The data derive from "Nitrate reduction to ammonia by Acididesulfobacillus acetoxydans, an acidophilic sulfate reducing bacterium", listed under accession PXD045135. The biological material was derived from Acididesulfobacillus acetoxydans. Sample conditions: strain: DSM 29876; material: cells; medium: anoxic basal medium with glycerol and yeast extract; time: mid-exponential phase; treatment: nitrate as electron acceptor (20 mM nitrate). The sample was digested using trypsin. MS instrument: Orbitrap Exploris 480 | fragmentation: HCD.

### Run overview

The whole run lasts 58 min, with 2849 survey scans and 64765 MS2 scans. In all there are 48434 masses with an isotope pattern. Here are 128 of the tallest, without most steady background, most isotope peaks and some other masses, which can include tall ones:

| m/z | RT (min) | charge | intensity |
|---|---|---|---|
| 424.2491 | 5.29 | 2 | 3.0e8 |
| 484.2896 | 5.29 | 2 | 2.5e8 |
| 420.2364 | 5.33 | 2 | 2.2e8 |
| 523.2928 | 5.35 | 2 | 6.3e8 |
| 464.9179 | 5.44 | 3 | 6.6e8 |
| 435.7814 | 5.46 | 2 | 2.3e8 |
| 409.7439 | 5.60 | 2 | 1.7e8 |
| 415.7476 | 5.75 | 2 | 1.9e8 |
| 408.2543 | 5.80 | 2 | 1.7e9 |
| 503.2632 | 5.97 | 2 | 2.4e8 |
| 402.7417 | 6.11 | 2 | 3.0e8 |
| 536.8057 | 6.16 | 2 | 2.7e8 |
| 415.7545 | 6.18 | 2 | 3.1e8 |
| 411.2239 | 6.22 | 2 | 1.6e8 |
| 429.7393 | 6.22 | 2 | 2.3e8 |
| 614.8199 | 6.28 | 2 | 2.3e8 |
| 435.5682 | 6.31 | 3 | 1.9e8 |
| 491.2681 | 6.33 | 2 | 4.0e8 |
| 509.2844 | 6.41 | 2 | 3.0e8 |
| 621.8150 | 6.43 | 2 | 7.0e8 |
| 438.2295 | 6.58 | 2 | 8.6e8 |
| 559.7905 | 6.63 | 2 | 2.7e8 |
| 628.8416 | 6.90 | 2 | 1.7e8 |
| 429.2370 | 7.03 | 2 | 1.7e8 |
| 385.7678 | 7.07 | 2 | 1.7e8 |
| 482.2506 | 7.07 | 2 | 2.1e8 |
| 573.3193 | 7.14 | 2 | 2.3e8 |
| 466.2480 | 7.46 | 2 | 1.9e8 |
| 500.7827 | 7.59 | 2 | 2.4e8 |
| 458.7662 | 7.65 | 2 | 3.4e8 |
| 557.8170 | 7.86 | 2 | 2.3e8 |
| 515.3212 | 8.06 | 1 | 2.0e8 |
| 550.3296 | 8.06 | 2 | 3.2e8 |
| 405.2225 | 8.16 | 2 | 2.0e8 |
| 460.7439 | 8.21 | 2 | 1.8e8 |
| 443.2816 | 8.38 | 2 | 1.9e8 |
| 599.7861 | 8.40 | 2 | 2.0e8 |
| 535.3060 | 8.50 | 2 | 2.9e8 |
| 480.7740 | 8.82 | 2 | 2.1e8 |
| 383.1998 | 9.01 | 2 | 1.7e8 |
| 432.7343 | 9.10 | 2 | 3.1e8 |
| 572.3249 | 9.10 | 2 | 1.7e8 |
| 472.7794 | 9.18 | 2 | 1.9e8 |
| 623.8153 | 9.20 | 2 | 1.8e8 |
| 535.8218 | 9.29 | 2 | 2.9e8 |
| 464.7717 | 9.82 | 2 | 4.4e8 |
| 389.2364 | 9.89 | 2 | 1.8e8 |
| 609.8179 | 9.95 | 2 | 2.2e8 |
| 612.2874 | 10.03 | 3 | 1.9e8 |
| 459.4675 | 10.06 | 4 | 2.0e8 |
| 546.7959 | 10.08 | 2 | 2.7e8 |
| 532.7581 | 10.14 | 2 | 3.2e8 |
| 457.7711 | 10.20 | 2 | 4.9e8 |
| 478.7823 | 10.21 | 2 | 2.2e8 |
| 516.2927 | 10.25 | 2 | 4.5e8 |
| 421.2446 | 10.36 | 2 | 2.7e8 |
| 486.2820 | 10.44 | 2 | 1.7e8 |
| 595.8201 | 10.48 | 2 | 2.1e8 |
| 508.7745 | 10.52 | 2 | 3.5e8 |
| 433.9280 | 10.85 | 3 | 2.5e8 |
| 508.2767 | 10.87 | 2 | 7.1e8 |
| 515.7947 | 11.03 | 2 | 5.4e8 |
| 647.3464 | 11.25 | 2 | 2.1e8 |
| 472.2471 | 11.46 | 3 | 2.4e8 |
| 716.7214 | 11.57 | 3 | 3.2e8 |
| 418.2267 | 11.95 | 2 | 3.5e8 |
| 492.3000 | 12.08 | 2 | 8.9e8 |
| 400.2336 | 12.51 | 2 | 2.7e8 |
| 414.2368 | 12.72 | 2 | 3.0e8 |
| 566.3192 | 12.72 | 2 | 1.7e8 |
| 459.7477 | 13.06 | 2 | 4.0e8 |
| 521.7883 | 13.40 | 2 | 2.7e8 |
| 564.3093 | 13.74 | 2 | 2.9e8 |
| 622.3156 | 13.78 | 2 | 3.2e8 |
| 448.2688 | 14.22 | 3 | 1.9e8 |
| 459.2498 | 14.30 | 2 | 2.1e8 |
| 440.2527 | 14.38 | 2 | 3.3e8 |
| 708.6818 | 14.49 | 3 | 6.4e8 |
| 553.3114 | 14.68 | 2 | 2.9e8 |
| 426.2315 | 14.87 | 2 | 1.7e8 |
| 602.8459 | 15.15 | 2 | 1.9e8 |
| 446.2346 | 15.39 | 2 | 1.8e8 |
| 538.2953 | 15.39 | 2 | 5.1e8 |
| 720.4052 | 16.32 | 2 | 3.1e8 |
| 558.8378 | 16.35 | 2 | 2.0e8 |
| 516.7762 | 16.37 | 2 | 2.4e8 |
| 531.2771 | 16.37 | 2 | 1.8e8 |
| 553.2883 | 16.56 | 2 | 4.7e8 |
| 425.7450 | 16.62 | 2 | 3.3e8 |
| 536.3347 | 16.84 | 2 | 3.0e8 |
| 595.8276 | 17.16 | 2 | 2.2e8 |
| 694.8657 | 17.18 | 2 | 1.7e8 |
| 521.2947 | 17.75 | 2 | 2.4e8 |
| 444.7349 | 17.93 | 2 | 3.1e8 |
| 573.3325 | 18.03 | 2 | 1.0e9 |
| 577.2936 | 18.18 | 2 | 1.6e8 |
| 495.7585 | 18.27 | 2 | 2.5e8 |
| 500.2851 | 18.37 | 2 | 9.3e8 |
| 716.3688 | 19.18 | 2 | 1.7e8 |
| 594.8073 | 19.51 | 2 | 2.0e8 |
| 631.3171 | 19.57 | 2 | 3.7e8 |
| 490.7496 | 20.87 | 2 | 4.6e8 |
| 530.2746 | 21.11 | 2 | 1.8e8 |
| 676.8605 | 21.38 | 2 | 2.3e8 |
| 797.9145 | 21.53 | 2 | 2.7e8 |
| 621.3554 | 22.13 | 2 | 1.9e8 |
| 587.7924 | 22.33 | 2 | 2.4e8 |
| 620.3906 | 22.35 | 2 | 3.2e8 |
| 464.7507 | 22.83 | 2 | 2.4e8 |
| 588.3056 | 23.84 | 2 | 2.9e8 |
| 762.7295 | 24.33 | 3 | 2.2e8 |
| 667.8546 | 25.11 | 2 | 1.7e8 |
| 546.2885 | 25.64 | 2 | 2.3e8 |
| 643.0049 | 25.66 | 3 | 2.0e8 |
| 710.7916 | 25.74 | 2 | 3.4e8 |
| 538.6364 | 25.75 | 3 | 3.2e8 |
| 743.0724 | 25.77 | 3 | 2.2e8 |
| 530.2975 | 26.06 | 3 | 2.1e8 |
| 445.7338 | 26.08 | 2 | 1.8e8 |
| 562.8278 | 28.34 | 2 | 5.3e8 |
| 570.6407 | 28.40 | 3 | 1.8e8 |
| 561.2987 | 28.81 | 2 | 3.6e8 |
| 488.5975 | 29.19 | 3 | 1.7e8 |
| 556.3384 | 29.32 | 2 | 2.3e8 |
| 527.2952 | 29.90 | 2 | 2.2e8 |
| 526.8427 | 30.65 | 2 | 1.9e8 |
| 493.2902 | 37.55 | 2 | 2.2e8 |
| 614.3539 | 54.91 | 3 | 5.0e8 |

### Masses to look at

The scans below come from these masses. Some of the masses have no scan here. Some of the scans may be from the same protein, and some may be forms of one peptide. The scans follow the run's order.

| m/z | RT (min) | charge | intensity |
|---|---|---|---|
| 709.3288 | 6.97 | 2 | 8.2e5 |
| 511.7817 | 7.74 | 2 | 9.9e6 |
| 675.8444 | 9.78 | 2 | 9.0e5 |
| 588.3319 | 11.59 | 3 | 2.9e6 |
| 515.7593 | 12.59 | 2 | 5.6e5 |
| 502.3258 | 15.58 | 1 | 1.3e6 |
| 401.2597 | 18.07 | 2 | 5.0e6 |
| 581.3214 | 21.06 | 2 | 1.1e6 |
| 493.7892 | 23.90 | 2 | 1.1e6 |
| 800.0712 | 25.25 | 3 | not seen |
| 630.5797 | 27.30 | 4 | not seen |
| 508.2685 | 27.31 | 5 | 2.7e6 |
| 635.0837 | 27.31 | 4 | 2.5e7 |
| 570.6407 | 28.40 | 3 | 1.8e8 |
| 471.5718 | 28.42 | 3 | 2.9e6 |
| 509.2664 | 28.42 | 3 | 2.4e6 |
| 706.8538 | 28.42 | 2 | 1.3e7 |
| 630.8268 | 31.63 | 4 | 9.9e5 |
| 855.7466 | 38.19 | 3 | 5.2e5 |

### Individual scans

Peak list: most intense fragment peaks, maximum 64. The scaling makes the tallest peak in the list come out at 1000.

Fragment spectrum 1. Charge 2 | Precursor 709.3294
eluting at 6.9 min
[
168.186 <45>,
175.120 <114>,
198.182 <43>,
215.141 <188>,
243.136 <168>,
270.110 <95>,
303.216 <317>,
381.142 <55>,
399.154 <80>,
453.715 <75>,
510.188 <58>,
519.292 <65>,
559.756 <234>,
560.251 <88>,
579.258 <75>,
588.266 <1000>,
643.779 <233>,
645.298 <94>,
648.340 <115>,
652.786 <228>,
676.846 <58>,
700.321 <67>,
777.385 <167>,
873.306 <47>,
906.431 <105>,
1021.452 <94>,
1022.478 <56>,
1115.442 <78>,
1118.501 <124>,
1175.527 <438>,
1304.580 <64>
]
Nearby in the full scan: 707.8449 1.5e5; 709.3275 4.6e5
Assignments: {"175.12": "y(1)", "303.22": "y(2)", "519.29": "y(4)", "648.34": "y(5)", "777.39": "y(6)", "906.43": "y(7)", "453.72": "y(7)++", "1021.45": "y(8)", "1118.50": "y(9)", "559.76": "y(9)++", "1175.53": "y(10)", "588.27": "y(10)++", "1304.58": "y(11)", "652.79": "y(11)++", "243.14": "b(2)", "1115.44": "b(10)", "579.26": "y(10)-H2O++", "643.78": "y(11)-H2O++", "215.14": "a(2)", "700.32": "parent-H2O++", "270.11": "int. GPD", "399.15": "int. EGPD"}
Top hit: IEGPDEEETDKR
Probability correct: 99%
From: Phosphocarrier protein HPr (DEACI_3464, A0A8S0VYH7)

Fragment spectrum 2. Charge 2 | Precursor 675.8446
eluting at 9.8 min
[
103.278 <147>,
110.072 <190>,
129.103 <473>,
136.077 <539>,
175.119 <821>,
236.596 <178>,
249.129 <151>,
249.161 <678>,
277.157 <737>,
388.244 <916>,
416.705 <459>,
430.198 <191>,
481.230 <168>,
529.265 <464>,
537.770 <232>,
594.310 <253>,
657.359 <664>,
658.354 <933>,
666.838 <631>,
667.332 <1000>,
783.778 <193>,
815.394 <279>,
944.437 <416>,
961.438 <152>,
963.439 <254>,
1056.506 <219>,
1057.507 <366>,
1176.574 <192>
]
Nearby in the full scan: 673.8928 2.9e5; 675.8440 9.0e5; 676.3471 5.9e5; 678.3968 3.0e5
Assignments: {"175.12": "y(1)", "388.24": "y(3)", "416.71": "y(7)++", "961.44": "y(8)", "481.23": "y(8)++", "537.77": "y(9)++", "594.31": "y(10)++", "277.16": "b(2)", "963.44": "b(8)", "1176.57": "b(10)", "944.44": "y(8)-NH3", "1056.51": "y(9)-H2O", "1057.51": "y(9)-NH3", "529.27": "y(9)-NH3++", "249.16": "a(2)", "666.84": "parent-H2O++", "667.33": "parent-NH3++", "136.08": "immonium Y"}
Top hit: YLIEQNSDGRR
Probability correct: 99%
From: DNA helicase RecQ (DEACI_1288, A0A8S0Y2C7)

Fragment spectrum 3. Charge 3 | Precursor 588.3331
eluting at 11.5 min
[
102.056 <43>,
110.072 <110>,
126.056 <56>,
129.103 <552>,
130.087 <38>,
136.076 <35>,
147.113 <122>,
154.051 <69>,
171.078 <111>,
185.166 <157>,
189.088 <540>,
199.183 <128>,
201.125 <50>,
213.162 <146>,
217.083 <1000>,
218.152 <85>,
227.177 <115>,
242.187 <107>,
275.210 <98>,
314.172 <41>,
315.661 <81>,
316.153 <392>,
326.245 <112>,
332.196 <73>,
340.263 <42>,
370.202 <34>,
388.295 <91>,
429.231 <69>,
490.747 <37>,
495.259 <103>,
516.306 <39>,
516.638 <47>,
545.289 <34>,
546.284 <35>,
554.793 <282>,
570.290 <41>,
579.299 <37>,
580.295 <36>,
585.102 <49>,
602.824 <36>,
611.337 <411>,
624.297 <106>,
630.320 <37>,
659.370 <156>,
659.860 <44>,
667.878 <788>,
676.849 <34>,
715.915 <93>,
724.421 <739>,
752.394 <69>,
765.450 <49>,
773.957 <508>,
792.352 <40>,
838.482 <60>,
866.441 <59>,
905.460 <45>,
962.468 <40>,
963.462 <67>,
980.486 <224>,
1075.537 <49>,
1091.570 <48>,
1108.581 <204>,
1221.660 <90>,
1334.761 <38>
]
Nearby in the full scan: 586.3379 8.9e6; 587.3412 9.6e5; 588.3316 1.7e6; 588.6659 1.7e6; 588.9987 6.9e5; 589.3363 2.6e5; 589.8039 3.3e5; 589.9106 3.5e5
Assignments: {"147.11": "y(1)", "218.15": "y(2)", "332.20": "y(3)", "495.26": "y(4)", "624.30": "y(5)", "752.39": "y(6)", "866.44": "y(7)", "980.49": "y(8)", "490.75": "y(8)++", "1108.58": "y(9)", "554.79": "y(9)++", "1221.66": "y(10)", "611.34": "y(10)++", "1334.76": "y(11)", "667.88": "y(11)++", "724.42": "y(12)++", "773.96": "y(13)++", "516.31": "y(13)+++", "838.48": "y(14)++", "217.08": "b(2)", "316.15": "b(3)", "129.10": "y(1)-H2O", "130.09": "y(1)-NH3", "201.13": "y(2)-NH3", "962.47": "y(8)-H2O", "963.46": "y(8)-NH3", "546.28": "y(9)-NH3++", "602.82": "y(10)-NH3++", "659.37": "y(11)-NH3++", "715.92": "y(12)-NH3++", "765.45": "y(13)-NH3++", "189.09": "a(2)", "185.17": "int. VI-CO", "199.18": "int. IL-CO", "213.16": "int. VI", "227.18": "int. IL", "242.19": "int. IK", "326.25": "int. VIL", "340.26": "int. ILI", "102.06": "immonium E", "136.08": "immonium Y", "516.64": "y(13)+++ isotope"}
Top hit: SEVILIKNNKEYNAK
Probability correct: 99%
From: Phosphocarrier protein HPr (DEACI_3464, A0A8S0VYH7)

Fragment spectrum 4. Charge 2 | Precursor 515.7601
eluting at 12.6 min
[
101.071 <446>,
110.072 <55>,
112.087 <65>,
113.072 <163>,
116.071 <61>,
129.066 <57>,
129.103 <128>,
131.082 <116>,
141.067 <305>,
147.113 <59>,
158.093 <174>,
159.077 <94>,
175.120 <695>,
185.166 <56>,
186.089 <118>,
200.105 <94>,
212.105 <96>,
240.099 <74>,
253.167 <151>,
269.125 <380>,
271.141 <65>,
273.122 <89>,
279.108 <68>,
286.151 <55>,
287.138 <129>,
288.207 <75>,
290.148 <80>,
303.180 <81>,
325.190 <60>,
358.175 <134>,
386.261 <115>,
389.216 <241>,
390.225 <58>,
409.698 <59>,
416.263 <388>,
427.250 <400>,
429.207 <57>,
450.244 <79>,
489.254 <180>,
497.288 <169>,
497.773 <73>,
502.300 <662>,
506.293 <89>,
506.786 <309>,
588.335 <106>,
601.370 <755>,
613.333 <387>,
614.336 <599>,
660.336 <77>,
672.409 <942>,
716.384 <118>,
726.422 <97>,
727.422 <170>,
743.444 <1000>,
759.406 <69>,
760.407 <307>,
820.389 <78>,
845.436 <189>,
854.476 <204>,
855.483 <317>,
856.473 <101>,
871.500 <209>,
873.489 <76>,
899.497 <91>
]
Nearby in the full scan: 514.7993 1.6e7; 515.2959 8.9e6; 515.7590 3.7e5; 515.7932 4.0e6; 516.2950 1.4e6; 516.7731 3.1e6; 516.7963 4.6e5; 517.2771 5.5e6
Assignments: {"175.12": "y(1)", "303.18": "y(2)", "489.25": "y(3)", "588.34": "y(4)", "716.38": "y(5)", "845.44": "y(6)", "186.09": "b(2)", "286.15": "y(2)-NH3", "158.09": "a(2)", "287.14": "a(3)", "101.07": "immonium Q", "112.09": "immonium R-NH3"}
Top hit: GQEQVWQR
Probability correct: 90%
From: DNA helicase RecQ (DEACI_1288, A0A8S0Y2C7)
Likely interfering peptide: GTQAAVLVDR (2+), giving b(2) 159.08, y(2) 290.15, b(4) 358.18, y(3) 389.22, y(4) 502.30, y(5) 601.37, y(6) 672.41, y(7) 743.44, y(8) 871.50

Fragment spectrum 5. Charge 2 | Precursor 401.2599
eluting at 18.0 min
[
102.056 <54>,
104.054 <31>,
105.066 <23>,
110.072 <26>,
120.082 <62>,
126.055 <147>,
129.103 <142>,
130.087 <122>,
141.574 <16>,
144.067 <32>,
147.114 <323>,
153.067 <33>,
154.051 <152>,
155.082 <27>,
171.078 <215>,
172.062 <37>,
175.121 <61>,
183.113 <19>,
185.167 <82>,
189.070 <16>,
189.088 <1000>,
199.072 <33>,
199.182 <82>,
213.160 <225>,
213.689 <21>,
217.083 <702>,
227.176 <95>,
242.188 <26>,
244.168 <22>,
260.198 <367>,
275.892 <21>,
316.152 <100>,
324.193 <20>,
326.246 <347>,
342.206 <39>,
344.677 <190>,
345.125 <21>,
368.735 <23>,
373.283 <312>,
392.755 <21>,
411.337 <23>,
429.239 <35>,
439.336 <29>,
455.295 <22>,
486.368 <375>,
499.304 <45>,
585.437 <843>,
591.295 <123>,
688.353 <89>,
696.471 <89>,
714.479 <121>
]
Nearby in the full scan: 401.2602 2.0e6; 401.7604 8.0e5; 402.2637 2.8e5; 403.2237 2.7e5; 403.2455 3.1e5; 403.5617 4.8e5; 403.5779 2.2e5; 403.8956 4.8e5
Relative to scan 3, this peptide measures about 961.47 Da lighter. The peaks in common include that scan's b(2), b(3) and y(1). Shifted by that mass: that scan's y(11) to 373.28 (y(3) here).
Assignments: {"147.11": "y(1)", "260.20": "y(2)", "373.28": "y(3)", "486.37": "y(4)", "585.44": "y(5)", "714.48": "y(6)", "217.08": "b(2)", "316.15": "b(3)", "429.24": "b(4)", "129.10": "y(1)-H2O", "130.09": "y(1)-NH3", "242.19": "y(2)-H2O", "696.47": "y(6)-H2O", "199.07": "b(2)-H2O", "189.09": "a(2)", "185.17": "int. VI-CO", "199.18": "int. IL-CO", "213.16": "int. VI", "227.18": "int. IL", "324.19": "int. EVI-H2O", "326.25": "int. VIL", "342.21": "int. EVI", "102.06": "immonium E"}
Top hit: SEVILIK
Probability correct: 99%
From: Phosphocarrier protein HPr (DEACI_3464, A0A8S0VYH7)

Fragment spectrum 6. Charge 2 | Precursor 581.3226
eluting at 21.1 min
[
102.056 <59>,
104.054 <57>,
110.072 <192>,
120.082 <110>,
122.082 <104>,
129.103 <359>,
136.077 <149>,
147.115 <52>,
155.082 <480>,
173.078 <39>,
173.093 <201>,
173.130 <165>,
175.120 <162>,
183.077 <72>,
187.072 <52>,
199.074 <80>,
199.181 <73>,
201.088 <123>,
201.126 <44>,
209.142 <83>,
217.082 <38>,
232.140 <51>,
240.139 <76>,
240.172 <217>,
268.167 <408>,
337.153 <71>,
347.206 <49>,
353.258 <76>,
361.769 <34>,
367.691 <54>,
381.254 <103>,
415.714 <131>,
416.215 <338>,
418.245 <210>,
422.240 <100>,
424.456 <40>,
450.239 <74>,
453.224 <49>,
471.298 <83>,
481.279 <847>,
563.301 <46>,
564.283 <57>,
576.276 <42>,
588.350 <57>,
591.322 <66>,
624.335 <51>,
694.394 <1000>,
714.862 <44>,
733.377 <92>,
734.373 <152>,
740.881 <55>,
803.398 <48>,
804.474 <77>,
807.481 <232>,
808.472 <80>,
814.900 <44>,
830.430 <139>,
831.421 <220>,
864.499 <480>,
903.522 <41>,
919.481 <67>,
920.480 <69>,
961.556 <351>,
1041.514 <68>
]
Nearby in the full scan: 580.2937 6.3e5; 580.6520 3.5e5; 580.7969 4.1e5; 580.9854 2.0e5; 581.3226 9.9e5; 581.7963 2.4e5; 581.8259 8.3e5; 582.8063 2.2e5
Assignments: {"175.12": "y(1)", "347.21": "y(3)", "418.25": "y(4)", "694.39": "y(6)", "807.48": "y(7)", "864.50": "y(8)", "961.56": "y(9)", "481.28": "y(9)++", "201.09": "b(2)", "563.30": "y(5)-H2O", "564.28": "y(5)-NH3", "183.08": "b(2)-H2O", "337.15": "b(4)-H2O", "450.24": "b(5)-H2O", "102.06": "a(1)", "173.09": "a(2)", "155.08": "int. PG", "268.17": "int. PGI", "381.25": "int. PGII", "136.08": "immonium Y"}
Top hit: EAPGIIYAATR
Probability correct: 99%
From: DNA helicase RecQ (DEACI_1288, A0A8S0Y2C7)

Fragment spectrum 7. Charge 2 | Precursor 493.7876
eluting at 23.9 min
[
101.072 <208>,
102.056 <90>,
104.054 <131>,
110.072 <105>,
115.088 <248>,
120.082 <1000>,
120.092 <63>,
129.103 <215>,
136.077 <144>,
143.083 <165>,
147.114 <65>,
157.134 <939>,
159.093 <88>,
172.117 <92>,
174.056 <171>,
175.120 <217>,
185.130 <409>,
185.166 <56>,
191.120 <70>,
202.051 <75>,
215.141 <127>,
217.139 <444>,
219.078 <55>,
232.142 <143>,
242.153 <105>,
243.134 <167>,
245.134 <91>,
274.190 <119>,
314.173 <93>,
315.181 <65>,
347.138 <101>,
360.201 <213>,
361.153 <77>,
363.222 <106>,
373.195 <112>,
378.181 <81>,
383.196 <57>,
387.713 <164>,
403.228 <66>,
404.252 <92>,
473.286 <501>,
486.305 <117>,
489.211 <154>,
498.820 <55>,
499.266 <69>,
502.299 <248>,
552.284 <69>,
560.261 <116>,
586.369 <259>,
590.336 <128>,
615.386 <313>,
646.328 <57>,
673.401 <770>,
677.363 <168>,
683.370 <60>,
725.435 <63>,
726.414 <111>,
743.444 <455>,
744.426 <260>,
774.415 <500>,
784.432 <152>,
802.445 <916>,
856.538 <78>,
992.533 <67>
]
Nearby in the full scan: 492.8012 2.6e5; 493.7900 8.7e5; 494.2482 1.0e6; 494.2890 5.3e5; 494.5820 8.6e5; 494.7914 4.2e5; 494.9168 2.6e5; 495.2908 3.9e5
Assignments: {"175.12": "y(1)", "232.14": "y(2)", "360.20": "y(3)", "473.29": "y(4)", "586.37": "y(5)", "673.40": "y(6)", "802.45": "y(7)", "185.13": "b(2)", "314.17": "b(3)", "784.43": "y(7)-H2O", "383.20": "b(4)-H2O", "157.13": "a(2)", "101.07": "immonium Q", "102.06": "immonium E"}
Top hit: ALESLLQGR
Probability correct: 99%
From: DNA helicase RecQ (DEACI_1288, A0A8S0Y2C7)

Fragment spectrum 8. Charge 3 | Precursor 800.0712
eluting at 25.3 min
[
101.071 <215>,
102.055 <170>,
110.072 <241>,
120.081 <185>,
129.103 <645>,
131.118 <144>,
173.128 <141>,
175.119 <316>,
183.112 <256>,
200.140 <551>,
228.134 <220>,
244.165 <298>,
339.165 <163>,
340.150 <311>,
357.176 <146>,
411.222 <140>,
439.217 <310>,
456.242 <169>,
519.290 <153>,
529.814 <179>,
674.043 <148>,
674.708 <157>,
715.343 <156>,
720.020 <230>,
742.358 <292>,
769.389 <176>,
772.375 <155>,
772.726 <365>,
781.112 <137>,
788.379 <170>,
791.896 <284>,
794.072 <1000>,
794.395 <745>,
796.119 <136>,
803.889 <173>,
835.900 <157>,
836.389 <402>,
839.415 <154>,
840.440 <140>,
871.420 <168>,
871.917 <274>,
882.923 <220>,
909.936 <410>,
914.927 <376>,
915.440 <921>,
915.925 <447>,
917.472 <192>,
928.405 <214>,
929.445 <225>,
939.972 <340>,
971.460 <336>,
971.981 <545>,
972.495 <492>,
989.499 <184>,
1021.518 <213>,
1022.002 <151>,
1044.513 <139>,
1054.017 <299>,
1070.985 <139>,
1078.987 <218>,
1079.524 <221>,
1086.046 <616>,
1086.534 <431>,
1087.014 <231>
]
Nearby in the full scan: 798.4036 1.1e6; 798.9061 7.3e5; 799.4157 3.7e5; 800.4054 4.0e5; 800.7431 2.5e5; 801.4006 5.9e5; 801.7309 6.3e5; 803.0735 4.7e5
Assignments: {"769.39": "y(7)", "772.38": "y(13)++", "836.39": "y(15)++", "871.92": "y(16)++", "915.44": "y(17)++", "971.98": "y(18)++", "1021.52": "y(19)++", "1086.05": "y(20)++", "228.13": "b(2)", "357.18": "b(3)", "456.24": "b(4)", "129.10": "y(1)-H2O", "939.97": "y(18)-CH4SO++", "339.17": "b(3)-H2O", "340.15": "b(3)-NH3", "439.22": "b(4)-NH3", "742.36": "b(14)-NH3++", "1044.51": "b(20)-NH3++", "101.07": "a(1)", "200.14": "a(2)", "794.07": "parent-H2O+++", "794.40": "parent-NH3+++", "102.06": "immonium E", "110.07": "immonium H", "120.08": "immonium F"}
Top hit: QVEVLSAAGLEHQ[Deamidated]HEGLASM[Oxidation]FK
Probability correct: 60%
From: Dinitrogenase iron-molybdenum cofactor (DEACI_1028, A0A8S0Y279), if the peptide is right

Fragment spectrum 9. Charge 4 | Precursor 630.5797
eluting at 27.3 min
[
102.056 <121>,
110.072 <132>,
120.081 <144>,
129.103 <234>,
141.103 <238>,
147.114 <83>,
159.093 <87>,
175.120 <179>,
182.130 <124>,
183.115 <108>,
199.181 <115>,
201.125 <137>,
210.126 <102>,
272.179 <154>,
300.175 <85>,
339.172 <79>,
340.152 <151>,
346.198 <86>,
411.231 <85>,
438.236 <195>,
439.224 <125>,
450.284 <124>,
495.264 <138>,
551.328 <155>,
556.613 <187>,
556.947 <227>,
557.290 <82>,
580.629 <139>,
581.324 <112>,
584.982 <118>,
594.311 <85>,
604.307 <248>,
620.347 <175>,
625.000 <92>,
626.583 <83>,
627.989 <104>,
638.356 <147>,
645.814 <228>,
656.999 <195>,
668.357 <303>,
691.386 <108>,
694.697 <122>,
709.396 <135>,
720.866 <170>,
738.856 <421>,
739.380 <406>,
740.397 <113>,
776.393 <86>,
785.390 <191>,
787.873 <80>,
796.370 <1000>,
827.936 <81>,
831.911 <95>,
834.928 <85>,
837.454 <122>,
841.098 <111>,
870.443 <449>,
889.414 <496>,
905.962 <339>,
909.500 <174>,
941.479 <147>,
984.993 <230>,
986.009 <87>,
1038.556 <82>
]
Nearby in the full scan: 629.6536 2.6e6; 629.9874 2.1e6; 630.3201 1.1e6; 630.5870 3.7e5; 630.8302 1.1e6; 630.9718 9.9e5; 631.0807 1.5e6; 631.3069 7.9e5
Assignments: {"175.12": "y(1)", "450.28": "y(3)", "581.32": "y(4)", "668.36": "y(5)", "909.50": "y(8)", "1038.56": "y(9)", "720.87": "y(12)++", "785.39": "y(13)++", "870.44": "y(15)++", "580.63": "y(15)+++", "905.96": "y(16)++", "604.31": "y(16)+++", "941.48": "y(17)++", "627.99": "y(17)+++", "638.36": "b(6)", "709.40": "b(7)", "837.45": "b(9)", "556.61": "b(16)+++", "594.31": "b(17)+++", "776.39": "y(13)-H2O++", "210.13": "b(2)-H2O", "339.17": "b(3)-H2O", "340.15": "b(3)-NH3", "438.24": "b(4)-H2O", "439.22": "b(4)-NH3", "551.33": "b(5)-H2O", "620.35": "b(6)-H2O", "691.39": "b(7)-H2O", "183.12": "int. LS[Dehydrated]", "102.06": "immonium E", "110.07": "immonium H", "120.08": "immonium F", "556.95": "b(16)+++ isotope"}
Top hit: QVEVLS[Dehydrated]AAGLEHQHEGLASMFKR
Probability correct: 55%
Next best: QVE[Dehydrated]VLSAAGLEHQHEGLASMFKR 25%
Too few site-determining ions to place the modification firmly.
From: Dinitrogenase iron-molybdenum cofactor (DEACI_1028, A0A8S0Y279), if the peptide is right

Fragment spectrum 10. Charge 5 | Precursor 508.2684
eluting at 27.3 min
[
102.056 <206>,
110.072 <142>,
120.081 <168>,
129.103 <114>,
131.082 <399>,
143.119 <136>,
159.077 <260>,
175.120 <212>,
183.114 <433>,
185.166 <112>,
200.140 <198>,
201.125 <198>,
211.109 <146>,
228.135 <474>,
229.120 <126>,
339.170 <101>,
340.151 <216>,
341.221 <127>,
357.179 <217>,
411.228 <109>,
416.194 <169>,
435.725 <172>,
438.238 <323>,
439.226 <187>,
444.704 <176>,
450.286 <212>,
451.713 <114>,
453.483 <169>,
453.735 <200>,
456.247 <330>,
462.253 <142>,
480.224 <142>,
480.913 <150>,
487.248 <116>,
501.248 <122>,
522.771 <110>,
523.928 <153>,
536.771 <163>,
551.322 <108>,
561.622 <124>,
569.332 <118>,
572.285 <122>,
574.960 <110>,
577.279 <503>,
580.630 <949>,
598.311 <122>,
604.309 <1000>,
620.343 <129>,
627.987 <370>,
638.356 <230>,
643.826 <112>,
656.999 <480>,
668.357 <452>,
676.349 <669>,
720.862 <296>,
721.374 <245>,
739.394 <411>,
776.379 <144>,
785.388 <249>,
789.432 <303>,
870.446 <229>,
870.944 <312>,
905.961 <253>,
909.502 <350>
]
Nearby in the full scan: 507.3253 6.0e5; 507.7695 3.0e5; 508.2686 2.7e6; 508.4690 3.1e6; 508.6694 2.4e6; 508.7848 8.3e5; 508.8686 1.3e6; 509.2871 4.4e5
Assignments: {"175.12": "y(1)", "450.29": "y(3)", "668.36": "y(5)", "739.39": "y(6)", "909.50": "y(8)", "720.86": "y(12)++", "480.91": "y(12)+++", "785.39": "y(13)++", "523.93": "y(13)+++", "561.62": "y(14)+++", "870.45": "y(15)++", "580.63": "y(15)+++", "905.96": "y(16)++", "604.31": "y(16)+++", "627.99": "y(17)+++", "657.00": "y(18)+++", "228.14": "b(2)", "357.18": "b(3)", "456.25": "b(4)", "569.33": "b(5)", "643.83": "y(11)-NH3++", "776.38": "y(13)-H2O++", "211.11": "b(2)-NH3", "339.17": "b(3)-H2O", "340.15": "b(3)-NH3", "438.24": "b(4)-H2O", "551.32": "b(5)-H2O", "638.36": "b(6)-H2O", "200.14": "a(2)", "131.08": "int. SA-CO", "159.08": "int. SA", "183.11": "int. LS-H2O", "201.13": "int. LS", "229.12": "int. VE", "102.06": "immonium E", "110.07": "immonium H", "120.08": "immonium F", "870.94": "y(15)++ isotope"}
Top hit: QVEVLSAAGLEHQHEGLASMFKR
Probability correct: 99%
From: Dinitrogenase iron-molybdenum cofactor (DEACI_1028, A0A8S0Y279)
Likely interfering peptide: GGLLVDVGMR (2+), giving b(4) 341.22, y(4) 462.25, y(5) 577.28, y(6) 676.35, y(7) 789.43

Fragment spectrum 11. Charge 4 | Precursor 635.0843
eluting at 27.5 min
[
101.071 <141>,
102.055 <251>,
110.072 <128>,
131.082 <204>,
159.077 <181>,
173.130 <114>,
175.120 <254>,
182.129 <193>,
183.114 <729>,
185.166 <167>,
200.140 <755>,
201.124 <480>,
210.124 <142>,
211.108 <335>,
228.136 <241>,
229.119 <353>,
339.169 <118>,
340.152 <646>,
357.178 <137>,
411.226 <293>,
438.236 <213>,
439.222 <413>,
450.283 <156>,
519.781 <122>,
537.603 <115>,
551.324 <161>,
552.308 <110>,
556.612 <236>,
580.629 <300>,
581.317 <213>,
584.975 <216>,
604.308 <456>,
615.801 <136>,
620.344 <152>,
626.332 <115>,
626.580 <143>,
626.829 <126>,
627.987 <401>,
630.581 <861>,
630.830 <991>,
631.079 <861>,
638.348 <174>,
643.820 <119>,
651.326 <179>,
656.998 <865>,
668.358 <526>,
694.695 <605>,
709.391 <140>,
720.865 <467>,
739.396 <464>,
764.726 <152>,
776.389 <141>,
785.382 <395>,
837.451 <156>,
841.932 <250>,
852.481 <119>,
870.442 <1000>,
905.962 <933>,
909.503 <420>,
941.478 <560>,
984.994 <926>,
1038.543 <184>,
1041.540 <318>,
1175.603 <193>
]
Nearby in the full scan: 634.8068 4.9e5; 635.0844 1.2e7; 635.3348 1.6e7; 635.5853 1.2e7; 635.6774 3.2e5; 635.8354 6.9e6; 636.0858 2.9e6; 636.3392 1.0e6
Same neutral mass as scan 10, at another charge and at about the same time. The peaks in common include that scan's y(12)++, y(13)++, y(15)++, y(15)+++, y(16)++, y(16)+++, y(17)+++ and y(18)+++.
Assignments: {"175.12": "y(1)", "450.28": "y(3)", "668.36": "y(5)", "739.40": "y(6)", "852.48": "y(7)", "909.50": "y(8)", "1038.54": "y(9)", "519.78": "y(9)++", "1175.60": "y(10)", "720.87": "y(12)++", "785.38": "y(13)++", "841.93": "y(14)++", "870.44": "y(15)++", "580.63": "y(15)+++", "905.96": "y(16)++", "604.31": "y(16)+++", "941.48": "y(17)++", "627.99": "y(17)+++", "984.99": "y(18)++", "657.00": "y(18)+++", "1041.54": "y(19)++", "694.70": "y(19)+++", "228.14": "b(2)", "357.18": "b(3)", "651.33": "y(5)-NH3", "643.82": "y(11)-NH3++", "776.39": "y(13)-H2O++", "210.12": "b(2)-H2O", "211.11": "b(2)-NH3", "339.17": "b(3)-H2O", "340.15": "b(3)-NH3", "438.24": "b(4)-H2O", "439.22": "b(4)-NH3", "551.32": "b(5)-H2O", "552.31": "b(5)-NH3", "638.35": "b(6)-H2O", "709.39": "b(7)-H2O", "837.45": "b(9)-H2O", "101.07": "a(1)", "200.14": "a(2)", "630.58": "parent-H2O++++", "630.83": "parent-NH3++++", "131.08": "int. SA-CO", "159.08": "int. SA", "173.13": "int. LS-CO", "183.11": "int. LS-H2O", "201.12": "int. LS", "229.12": "int. VE", "102.06": "immonium E", "110.07": "immonium H", "631.08": "parent-NH3++++ isotope"}
Top hit: QVEVLSAAGLEHQHEGLASMFKR
Probability correct: 99%
From: Dinitrogenase iron-molybdenum cofactor (DEACI_1028, A0A8S0Y279)

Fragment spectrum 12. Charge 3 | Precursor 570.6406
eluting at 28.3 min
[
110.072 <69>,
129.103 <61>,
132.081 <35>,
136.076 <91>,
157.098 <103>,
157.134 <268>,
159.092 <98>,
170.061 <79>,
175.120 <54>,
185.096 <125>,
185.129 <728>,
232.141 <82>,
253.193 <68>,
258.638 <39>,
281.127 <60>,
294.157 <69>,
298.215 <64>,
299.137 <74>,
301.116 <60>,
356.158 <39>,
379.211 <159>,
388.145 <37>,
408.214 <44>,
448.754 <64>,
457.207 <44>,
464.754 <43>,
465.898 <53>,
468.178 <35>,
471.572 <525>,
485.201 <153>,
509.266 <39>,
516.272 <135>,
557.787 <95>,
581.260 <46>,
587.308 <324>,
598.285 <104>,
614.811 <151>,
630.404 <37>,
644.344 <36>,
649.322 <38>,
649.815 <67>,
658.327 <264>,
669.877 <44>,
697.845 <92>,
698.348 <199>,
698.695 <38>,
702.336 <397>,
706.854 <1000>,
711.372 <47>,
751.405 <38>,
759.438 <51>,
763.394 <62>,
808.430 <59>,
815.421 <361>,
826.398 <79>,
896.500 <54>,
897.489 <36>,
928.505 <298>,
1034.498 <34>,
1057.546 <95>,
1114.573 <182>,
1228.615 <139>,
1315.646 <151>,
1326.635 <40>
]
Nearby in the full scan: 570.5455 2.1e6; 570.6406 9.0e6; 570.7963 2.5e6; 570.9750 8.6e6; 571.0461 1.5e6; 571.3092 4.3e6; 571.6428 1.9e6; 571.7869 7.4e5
Assignments: {"175.12": "y(1)", "232.14": "y(2)", "379.21": "y(3)", "516.27": "y(4)", "258.64": "y(4)++", "587.31": "y(5)", "294.16": "y(5)++", "702.34": "y(6)", "815.42": "y(7)", "408.21": "y(7)++", "928.51": "y(8)", "464.75": "y(8)++", "1057.55": "y(9)", "1114.57": "y(10)", "557.79": "y(10)++", "1228.62": "y(11)", "614.81": "y(11)++", "1315.65": "y(12)", "658.33": "y(12)++", "706.85": "y(13)++", "471.57": "y(13)+++", "763.39": "y(14)++", "509.27": "y(14)+++", "185.13": "b(2)", "298.22": "b(3)", "649.32": "y(12)-H2O++", "649.82": "y(12)-NH3++", "697.85": "y(13)-H2O++", "157.13": "a(2)", "281.13": "int. PSN-H2O", "299.14": "int. PSN", "301.12": "int. NGE", "356.16": "int. PSNG", "388.15": "int. SNGE", "485.20": "int. PSNGE", "598.29": "int. PSNGEL", "110.07": "immonium H"}
Top hit: IAIPSNGELLDAHFGR
Probability correct: 99%
From: Dinitrogenase iron-molybdenum cofactor (DEACI_1028, A0A8S0Y279)

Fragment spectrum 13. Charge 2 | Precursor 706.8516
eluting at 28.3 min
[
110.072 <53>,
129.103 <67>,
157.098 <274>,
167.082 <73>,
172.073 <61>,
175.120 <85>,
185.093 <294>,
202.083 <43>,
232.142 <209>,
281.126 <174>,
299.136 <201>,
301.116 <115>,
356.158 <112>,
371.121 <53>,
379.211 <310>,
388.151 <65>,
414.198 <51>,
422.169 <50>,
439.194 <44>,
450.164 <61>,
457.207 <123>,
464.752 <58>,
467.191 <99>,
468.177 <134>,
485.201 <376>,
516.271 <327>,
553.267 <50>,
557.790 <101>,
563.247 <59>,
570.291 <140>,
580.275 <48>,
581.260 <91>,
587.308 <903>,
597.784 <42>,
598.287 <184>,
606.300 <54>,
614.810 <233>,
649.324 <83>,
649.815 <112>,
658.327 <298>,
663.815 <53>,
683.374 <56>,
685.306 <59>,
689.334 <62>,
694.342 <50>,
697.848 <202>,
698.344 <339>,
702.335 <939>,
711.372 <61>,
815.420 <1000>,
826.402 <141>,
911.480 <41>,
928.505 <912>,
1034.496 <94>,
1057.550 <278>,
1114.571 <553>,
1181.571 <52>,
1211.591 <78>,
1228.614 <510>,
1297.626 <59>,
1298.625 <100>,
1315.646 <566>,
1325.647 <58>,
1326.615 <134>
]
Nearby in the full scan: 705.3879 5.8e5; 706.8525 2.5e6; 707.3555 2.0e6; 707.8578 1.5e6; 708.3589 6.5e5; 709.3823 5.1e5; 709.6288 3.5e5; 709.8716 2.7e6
Compared with scan 12, this peptide measures about 297.21 Da lighter. The two peak together, so the shorter may have broken off the longer in the ion source. Shared peaks include that scan's y(8)++, y(9), y(10), y(10)++, y(11), y(11)++, y(12) and y(12)++.
Assignments: {"175.12": "y(1)", "232.14": "y(2)", "379.21": "y(3)", "516.27": "y(4)", "587.31": "y(5)", "702.34": "y(6)", "815.42": "y(7)", "928.51": "y(8)", "464.75": "y(8)++", "1057.55": "y(9)", "1114.57": "y(10)", "557.79": "y(10)++", "1228.61": "y(11)", "614.81": "y(11)++", "1315.65": "y(12)", "658.33": "y(12)++", "185.09": "b(2)", "299.14": "b(3)", "356.16": "b(4)", "485.20": "b(5)", "598.29": "b(6)", "711.37": "b(7)", "826.40": "b(8)", "1034.50": "b(10)", "1181.57": "b(11)", "685.31": "y(6)-NH3", "911.48": "y(8)-NH3", "1211.59": "y(11)-NH3", "606.30": "y(11)-NH3++", "1297.63": "y(12)-H2O", "1298.63": "y(12)-NH3", "649.32": "y(12)-H2O++", "649.82": "y(12)-NH3++", "167.08": "b(2)-H2O", "281.13": "b(3)-H2O", "467.19": "b(5)-H2O", "468.18": "b(5)-NH3", "580.28": "b(6)-H2O", "581.26": "b(6)-NH3", "694.34": "b(7)-NH3", "157.10": "a(2)", "457.21": "a(5)", "570.29": "a(6)", "683.37": "a(7)", "697.85": "parent-H2O++", "698.34": "parent-NH3++", "172.07": "int. NG", "202.08": "int. SN", "301.12": "int. NGE", "388.15": "int. SNGE", "414.20": "int. NGEL", "110.07": "immonium H"}
Top hit: PSNGELLDAHFGR
Probability correct: 99%
From: Dinitrogenase iron-molybdenum cofactor (DEACI_1028, A0A8S0Y279)

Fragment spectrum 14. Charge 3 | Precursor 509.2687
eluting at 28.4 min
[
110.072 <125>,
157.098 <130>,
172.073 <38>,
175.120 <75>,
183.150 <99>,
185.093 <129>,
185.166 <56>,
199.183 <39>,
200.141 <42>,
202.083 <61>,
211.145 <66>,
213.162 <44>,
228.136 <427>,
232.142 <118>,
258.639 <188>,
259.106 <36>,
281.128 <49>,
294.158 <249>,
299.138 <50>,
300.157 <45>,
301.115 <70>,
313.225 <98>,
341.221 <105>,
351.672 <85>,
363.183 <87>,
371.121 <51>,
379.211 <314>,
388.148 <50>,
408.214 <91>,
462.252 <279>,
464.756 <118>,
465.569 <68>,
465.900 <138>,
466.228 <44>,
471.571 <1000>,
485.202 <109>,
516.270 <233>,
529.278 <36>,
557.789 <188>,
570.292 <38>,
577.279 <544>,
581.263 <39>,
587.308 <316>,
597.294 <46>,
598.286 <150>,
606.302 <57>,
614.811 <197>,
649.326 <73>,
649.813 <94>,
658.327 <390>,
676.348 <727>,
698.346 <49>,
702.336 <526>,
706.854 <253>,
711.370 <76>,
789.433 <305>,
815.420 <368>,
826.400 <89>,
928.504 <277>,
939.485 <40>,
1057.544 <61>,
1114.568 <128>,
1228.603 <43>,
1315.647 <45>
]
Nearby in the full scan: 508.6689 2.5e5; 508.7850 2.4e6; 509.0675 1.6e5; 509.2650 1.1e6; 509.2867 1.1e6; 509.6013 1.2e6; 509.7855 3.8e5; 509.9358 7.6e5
Against scan 13, this peptide measures about 113.10 Da heavier. The two peak together, so the shorter may have broken off the longer in the ion source. Shared peaks include scan 13's y(8), y(8)++, y(9), y(10), y(10)++, y(11)++, y(12) and y(12)++. Shifted by that mass: scan 13's b(5) to 598.29 (b(6) here), b(6) to 711.37 (b(7) here), b(8) to 939.49 (b(9) here).
Assignments: {"175.12": "y(1)", "232.14": "y(2)", "379.21": "y(3)", "516.27": "y(4)", "258.64": "y(4)++", "587.31": "y(5)", "294.16": "y(5)++", "702.34": "y(6)", "351.67": "y(6)++", "815.42": "y(7)", "408.21": "y(7)++", "928.50": "y(8)", "464.76": "y(8)++", "1057.54": "y(9)", "529.28": "y(9)++", "1114.57": "y(10)", "557.79": "y(10)++", "614.81": "y(11)++", "1315.65": "y(12)", "658.33": "y(12)++", "706.85": "y(13)++", "471.57": "y(13)+++", "211.15": "b(2)", "598.29": "b(6)", "711.37": "b(7)", "939.49": "b(9)", "606.30": "y(11)-NH3++", "649.33": "y(12)-H2O++", "649.81": "y(12)-NH3++", "698.35": "y(13)-NH3++", "581.26": "b(6)-NH3", "183.15": "a(2)", "570.29": "a(6)", "157.10": "int. PS-CO", "172.07": "int. NG", "185.09": "int. PS", "202.08": "int. SN", "259.11": "int. SNG", "281.13": "int. PSN-H2O", "299.14": "int. PSN", "300.16": "int. GEL", "301.12": "int. NGE", "388.15": "int. SNGE", "485.20": "int. PSNGE", "110.07": "immonium H"}
Top hit: IPSNGELLDAHFGR
Probability correct: 99%
From: Dinitrogenase iron-molybdenum cofactor (DEACI_1028, A0A8S0Y279)

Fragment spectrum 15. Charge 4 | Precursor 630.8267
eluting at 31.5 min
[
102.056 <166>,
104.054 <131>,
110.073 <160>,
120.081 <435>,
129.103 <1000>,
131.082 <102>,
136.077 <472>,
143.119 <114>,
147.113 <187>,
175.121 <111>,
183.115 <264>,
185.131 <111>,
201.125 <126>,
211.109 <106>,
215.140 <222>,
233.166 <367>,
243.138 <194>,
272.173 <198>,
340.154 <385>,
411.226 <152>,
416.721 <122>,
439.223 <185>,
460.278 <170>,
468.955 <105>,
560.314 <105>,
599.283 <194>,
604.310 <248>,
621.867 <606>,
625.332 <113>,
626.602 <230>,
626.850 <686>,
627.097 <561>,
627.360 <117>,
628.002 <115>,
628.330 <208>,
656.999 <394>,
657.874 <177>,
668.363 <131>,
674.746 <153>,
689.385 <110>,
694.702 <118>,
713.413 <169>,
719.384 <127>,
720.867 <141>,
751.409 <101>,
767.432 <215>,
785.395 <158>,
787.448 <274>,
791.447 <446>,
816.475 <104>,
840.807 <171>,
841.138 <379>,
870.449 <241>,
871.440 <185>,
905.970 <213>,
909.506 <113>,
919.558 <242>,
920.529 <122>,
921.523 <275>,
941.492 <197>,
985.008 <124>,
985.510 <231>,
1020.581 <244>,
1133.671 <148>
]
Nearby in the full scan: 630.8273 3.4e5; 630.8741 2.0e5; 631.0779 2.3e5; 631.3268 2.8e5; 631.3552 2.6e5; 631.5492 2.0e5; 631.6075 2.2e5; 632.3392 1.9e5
Compared with scan 10, this peptide measures about 17.03 Da lighter. Recurring here: that scan's y(8), y(12)++, y(13)++, y(15)++, y(16)++, y(16)+++, y(17)+++ and y(18)+++. Shifted by that mass: scan 10's b(2) to 211.11, b(3) to 340.15, b(4) to 439.22.
Assignments: {"175.12": "y(1)", "668.36": "y(5)", "909.51": "y(8)", "720.87": "y(12)++", "785.40": "y(13)++", "870.45": "y(15)++", "905.97": "y(16)++", "604.31": "y(16)+++", "941.49": "y(17)++", "628.00": "y(17)+++", "985.01": "y(18)++", "657.00": "y(18)+++", "694.70": "y(19)+++", "211.11": "b(2)", "340.15": "b(3)", "439.22": "b(4)", "183.12": "a(2)", "411.23": "a(4)", "102.06": "immonium E", "104.05": "immonium M", "110.07": "immonium H", "120.08": "immonium F", "628.33": "y(17)+++ isotope", "985.51": "y(18)++ isotope"}
Top hit: [Gln->pyro-Glu]-QVEVLSAAGLEHQHEGLASMFKR
Probability correct: 99%
From: Dinitrogenase iron-molybdenum cofactor (DEACI_1028, A0A8S0Y279)

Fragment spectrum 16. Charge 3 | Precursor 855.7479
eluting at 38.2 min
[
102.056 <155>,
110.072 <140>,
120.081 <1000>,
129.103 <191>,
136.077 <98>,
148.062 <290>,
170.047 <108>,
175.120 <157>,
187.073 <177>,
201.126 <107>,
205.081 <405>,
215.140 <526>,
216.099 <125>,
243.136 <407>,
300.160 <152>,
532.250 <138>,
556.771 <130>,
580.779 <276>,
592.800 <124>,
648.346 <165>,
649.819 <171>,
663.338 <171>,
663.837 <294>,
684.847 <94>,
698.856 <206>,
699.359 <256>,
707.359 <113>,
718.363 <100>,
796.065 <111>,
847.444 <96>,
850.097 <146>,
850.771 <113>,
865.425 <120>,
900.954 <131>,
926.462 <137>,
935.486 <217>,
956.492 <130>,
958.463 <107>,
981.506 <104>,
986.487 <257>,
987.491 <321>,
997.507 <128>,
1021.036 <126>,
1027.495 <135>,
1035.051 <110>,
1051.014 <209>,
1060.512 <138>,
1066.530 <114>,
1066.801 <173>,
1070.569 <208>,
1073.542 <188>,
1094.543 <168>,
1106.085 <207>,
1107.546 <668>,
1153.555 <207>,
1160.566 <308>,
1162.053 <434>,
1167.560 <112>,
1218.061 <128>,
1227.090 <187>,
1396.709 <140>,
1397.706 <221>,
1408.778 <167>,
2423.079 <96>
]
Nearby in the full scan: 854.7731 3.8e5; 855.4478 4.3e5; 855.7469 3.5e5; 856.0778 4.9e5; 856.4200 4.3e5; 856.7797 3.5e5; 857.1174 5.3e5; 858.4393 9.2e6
Compared with scan 1, the neutral mass is about 1147.58 Da heavier. The peaks in common include scan 1's b(2). Moved by the same mass, divided by the ion's charge: scan 1's y(7)++ to 1027.50 (y(18)++ here), y(10)++ to 1162.05 (y(21)++ here).
Assignments: {"148.06": "y(1)", "205.08": "y(2)", "1027.50": "y(18)++", "1162.05": "y(21)++", "243.14": "b(2)", "300.16": "b(3)", "986.49": "b(17)++", "1107.55": "b(20)++", "187.07": "y(2)-H2O", "1153.56": "y(21)-NH3++", "1218.06": "y(22)-NH3++", "215.14": "a(2)", "102.06": "immonium E", "120.08": "immonium F"}
Top hit: IEGPDEEETDKRLQALFAGNFGE
Probability correct: 90%
From: Phosphocarrier protein HPr (DEACI_3464, A0A8S0VYH7)

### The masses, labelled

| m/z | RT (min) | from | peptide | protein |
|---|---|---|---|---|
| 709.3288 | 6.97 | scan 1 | IEGPDEEETDKR | Phosphocarrier protein HPr (A0A8S0VYH7) |
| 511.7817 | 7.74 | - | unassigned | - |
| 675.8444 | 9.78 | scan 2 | YLIEQNSDGRR | DNA helicase RecQ (A0A8S0Y2C7) |
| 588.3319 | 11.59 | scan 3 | SEVILIKNNKEYNAK | Phosphocarrier protein HPr (A0A8S0VYH7) |
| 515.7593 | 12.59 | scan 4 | GQEQVWQR | DNA helicase RecQ (A0A8S0Y2C7) |
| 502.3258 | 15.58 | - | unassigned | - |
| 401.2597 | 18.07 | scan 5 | SEVILIK | Phosphocarrier protein HPr (A0A8S0VYH7) |
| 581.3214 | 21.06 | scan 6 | EAPGIIYAATR | DNA helicase RecQ (A0A8S0Y2C7) |
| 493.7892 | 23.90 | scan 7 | ALESLLQGR | DNA helicase RecQ (A0A8S0Y2C7) |
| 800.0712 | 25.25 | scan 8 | QVEVLSAAGLEHQ[Deamidated]HEGLASM[Oxidation]FK (uncertain) | Dinitrogenase iron-molybdenum cofactor (A0A8S0Y279), if the peptide is right |
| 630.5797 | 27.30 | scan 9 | QVEVLS[Dehydrated]AAGLEHQHEGLASMFKR (uncertain) | Dinitrogenase iron-molybdenum cofactor (A0A8S0Y279), if the peptide is right |
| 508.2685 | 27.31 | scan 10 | QVEVLSAAGLEHQHEGLASMFKR | Dinitrogenase iron-molybdenum cofactor (A0A8S0Y279) |
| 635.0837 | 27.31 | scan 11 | QVEVLSAAGLEHQHEGLASMFKR | Dinitrogenase iron-molybdenum cofactor (A0A8S0Y279) |
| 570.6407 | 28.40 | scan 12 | IAIPSNGELLDAHFGR | Dinitrogenase iron-molybdenum cofactor (A0A8S0Y279) |
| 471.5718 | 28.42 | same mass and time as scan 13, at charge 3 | PSNGELLDAHFGR | Dinitrogenase iron-molybdenum cofactor (A0A8S0Y279) |
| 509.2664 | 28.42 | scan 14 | IPSNGELLDAHFGR | Dinitrogenase iron-molybdenum cofactor (A0A8S0Y279) |
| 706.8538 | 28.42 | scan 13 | PSNGELLDAHFGR | Dinitrogenase iron-molybdenum cofactor (A0A8S0Y279) |
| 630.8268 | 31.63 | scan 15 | [Gln->pyro-Glu]-QVEVLSAAGLEHQHEGLASMFKR | Dinitrogenase iron-molybdenum cofactor (A0A8S0Y279) |
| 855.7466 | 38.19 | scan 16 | IEGPDEEETDKRLQALFAGNFGE | Phosphocarrier protein HPr (A0A8S0VYH7) |

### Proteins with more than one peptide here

- Scans 1, 3, 5 and 16: 4 peptides of Phosphocarrier protein HPr (DEACI_3464, A0A8S0VYH7). These scans cover residues 31-45 and 65-87 of its 87 residues.
- Scans 2, 4, 6 and 7: 4 peptides of DNA helicase RecQ (DEACI_1288, A0A8S0Y2C7). These scans cover residues 26-34, 230-240, 344-354 and 499-506 of its 606 residues.
- Scans 10, 11, 12, 13, 14 and 15: 4 peptides of Dinitrogenase iron-molybdenum cofactor (DEACI_1028, A0A8S0Y279). These scans cover residues 6-21 and 37-59 of its 118 residues. Scans 8 and 9 may belong here too.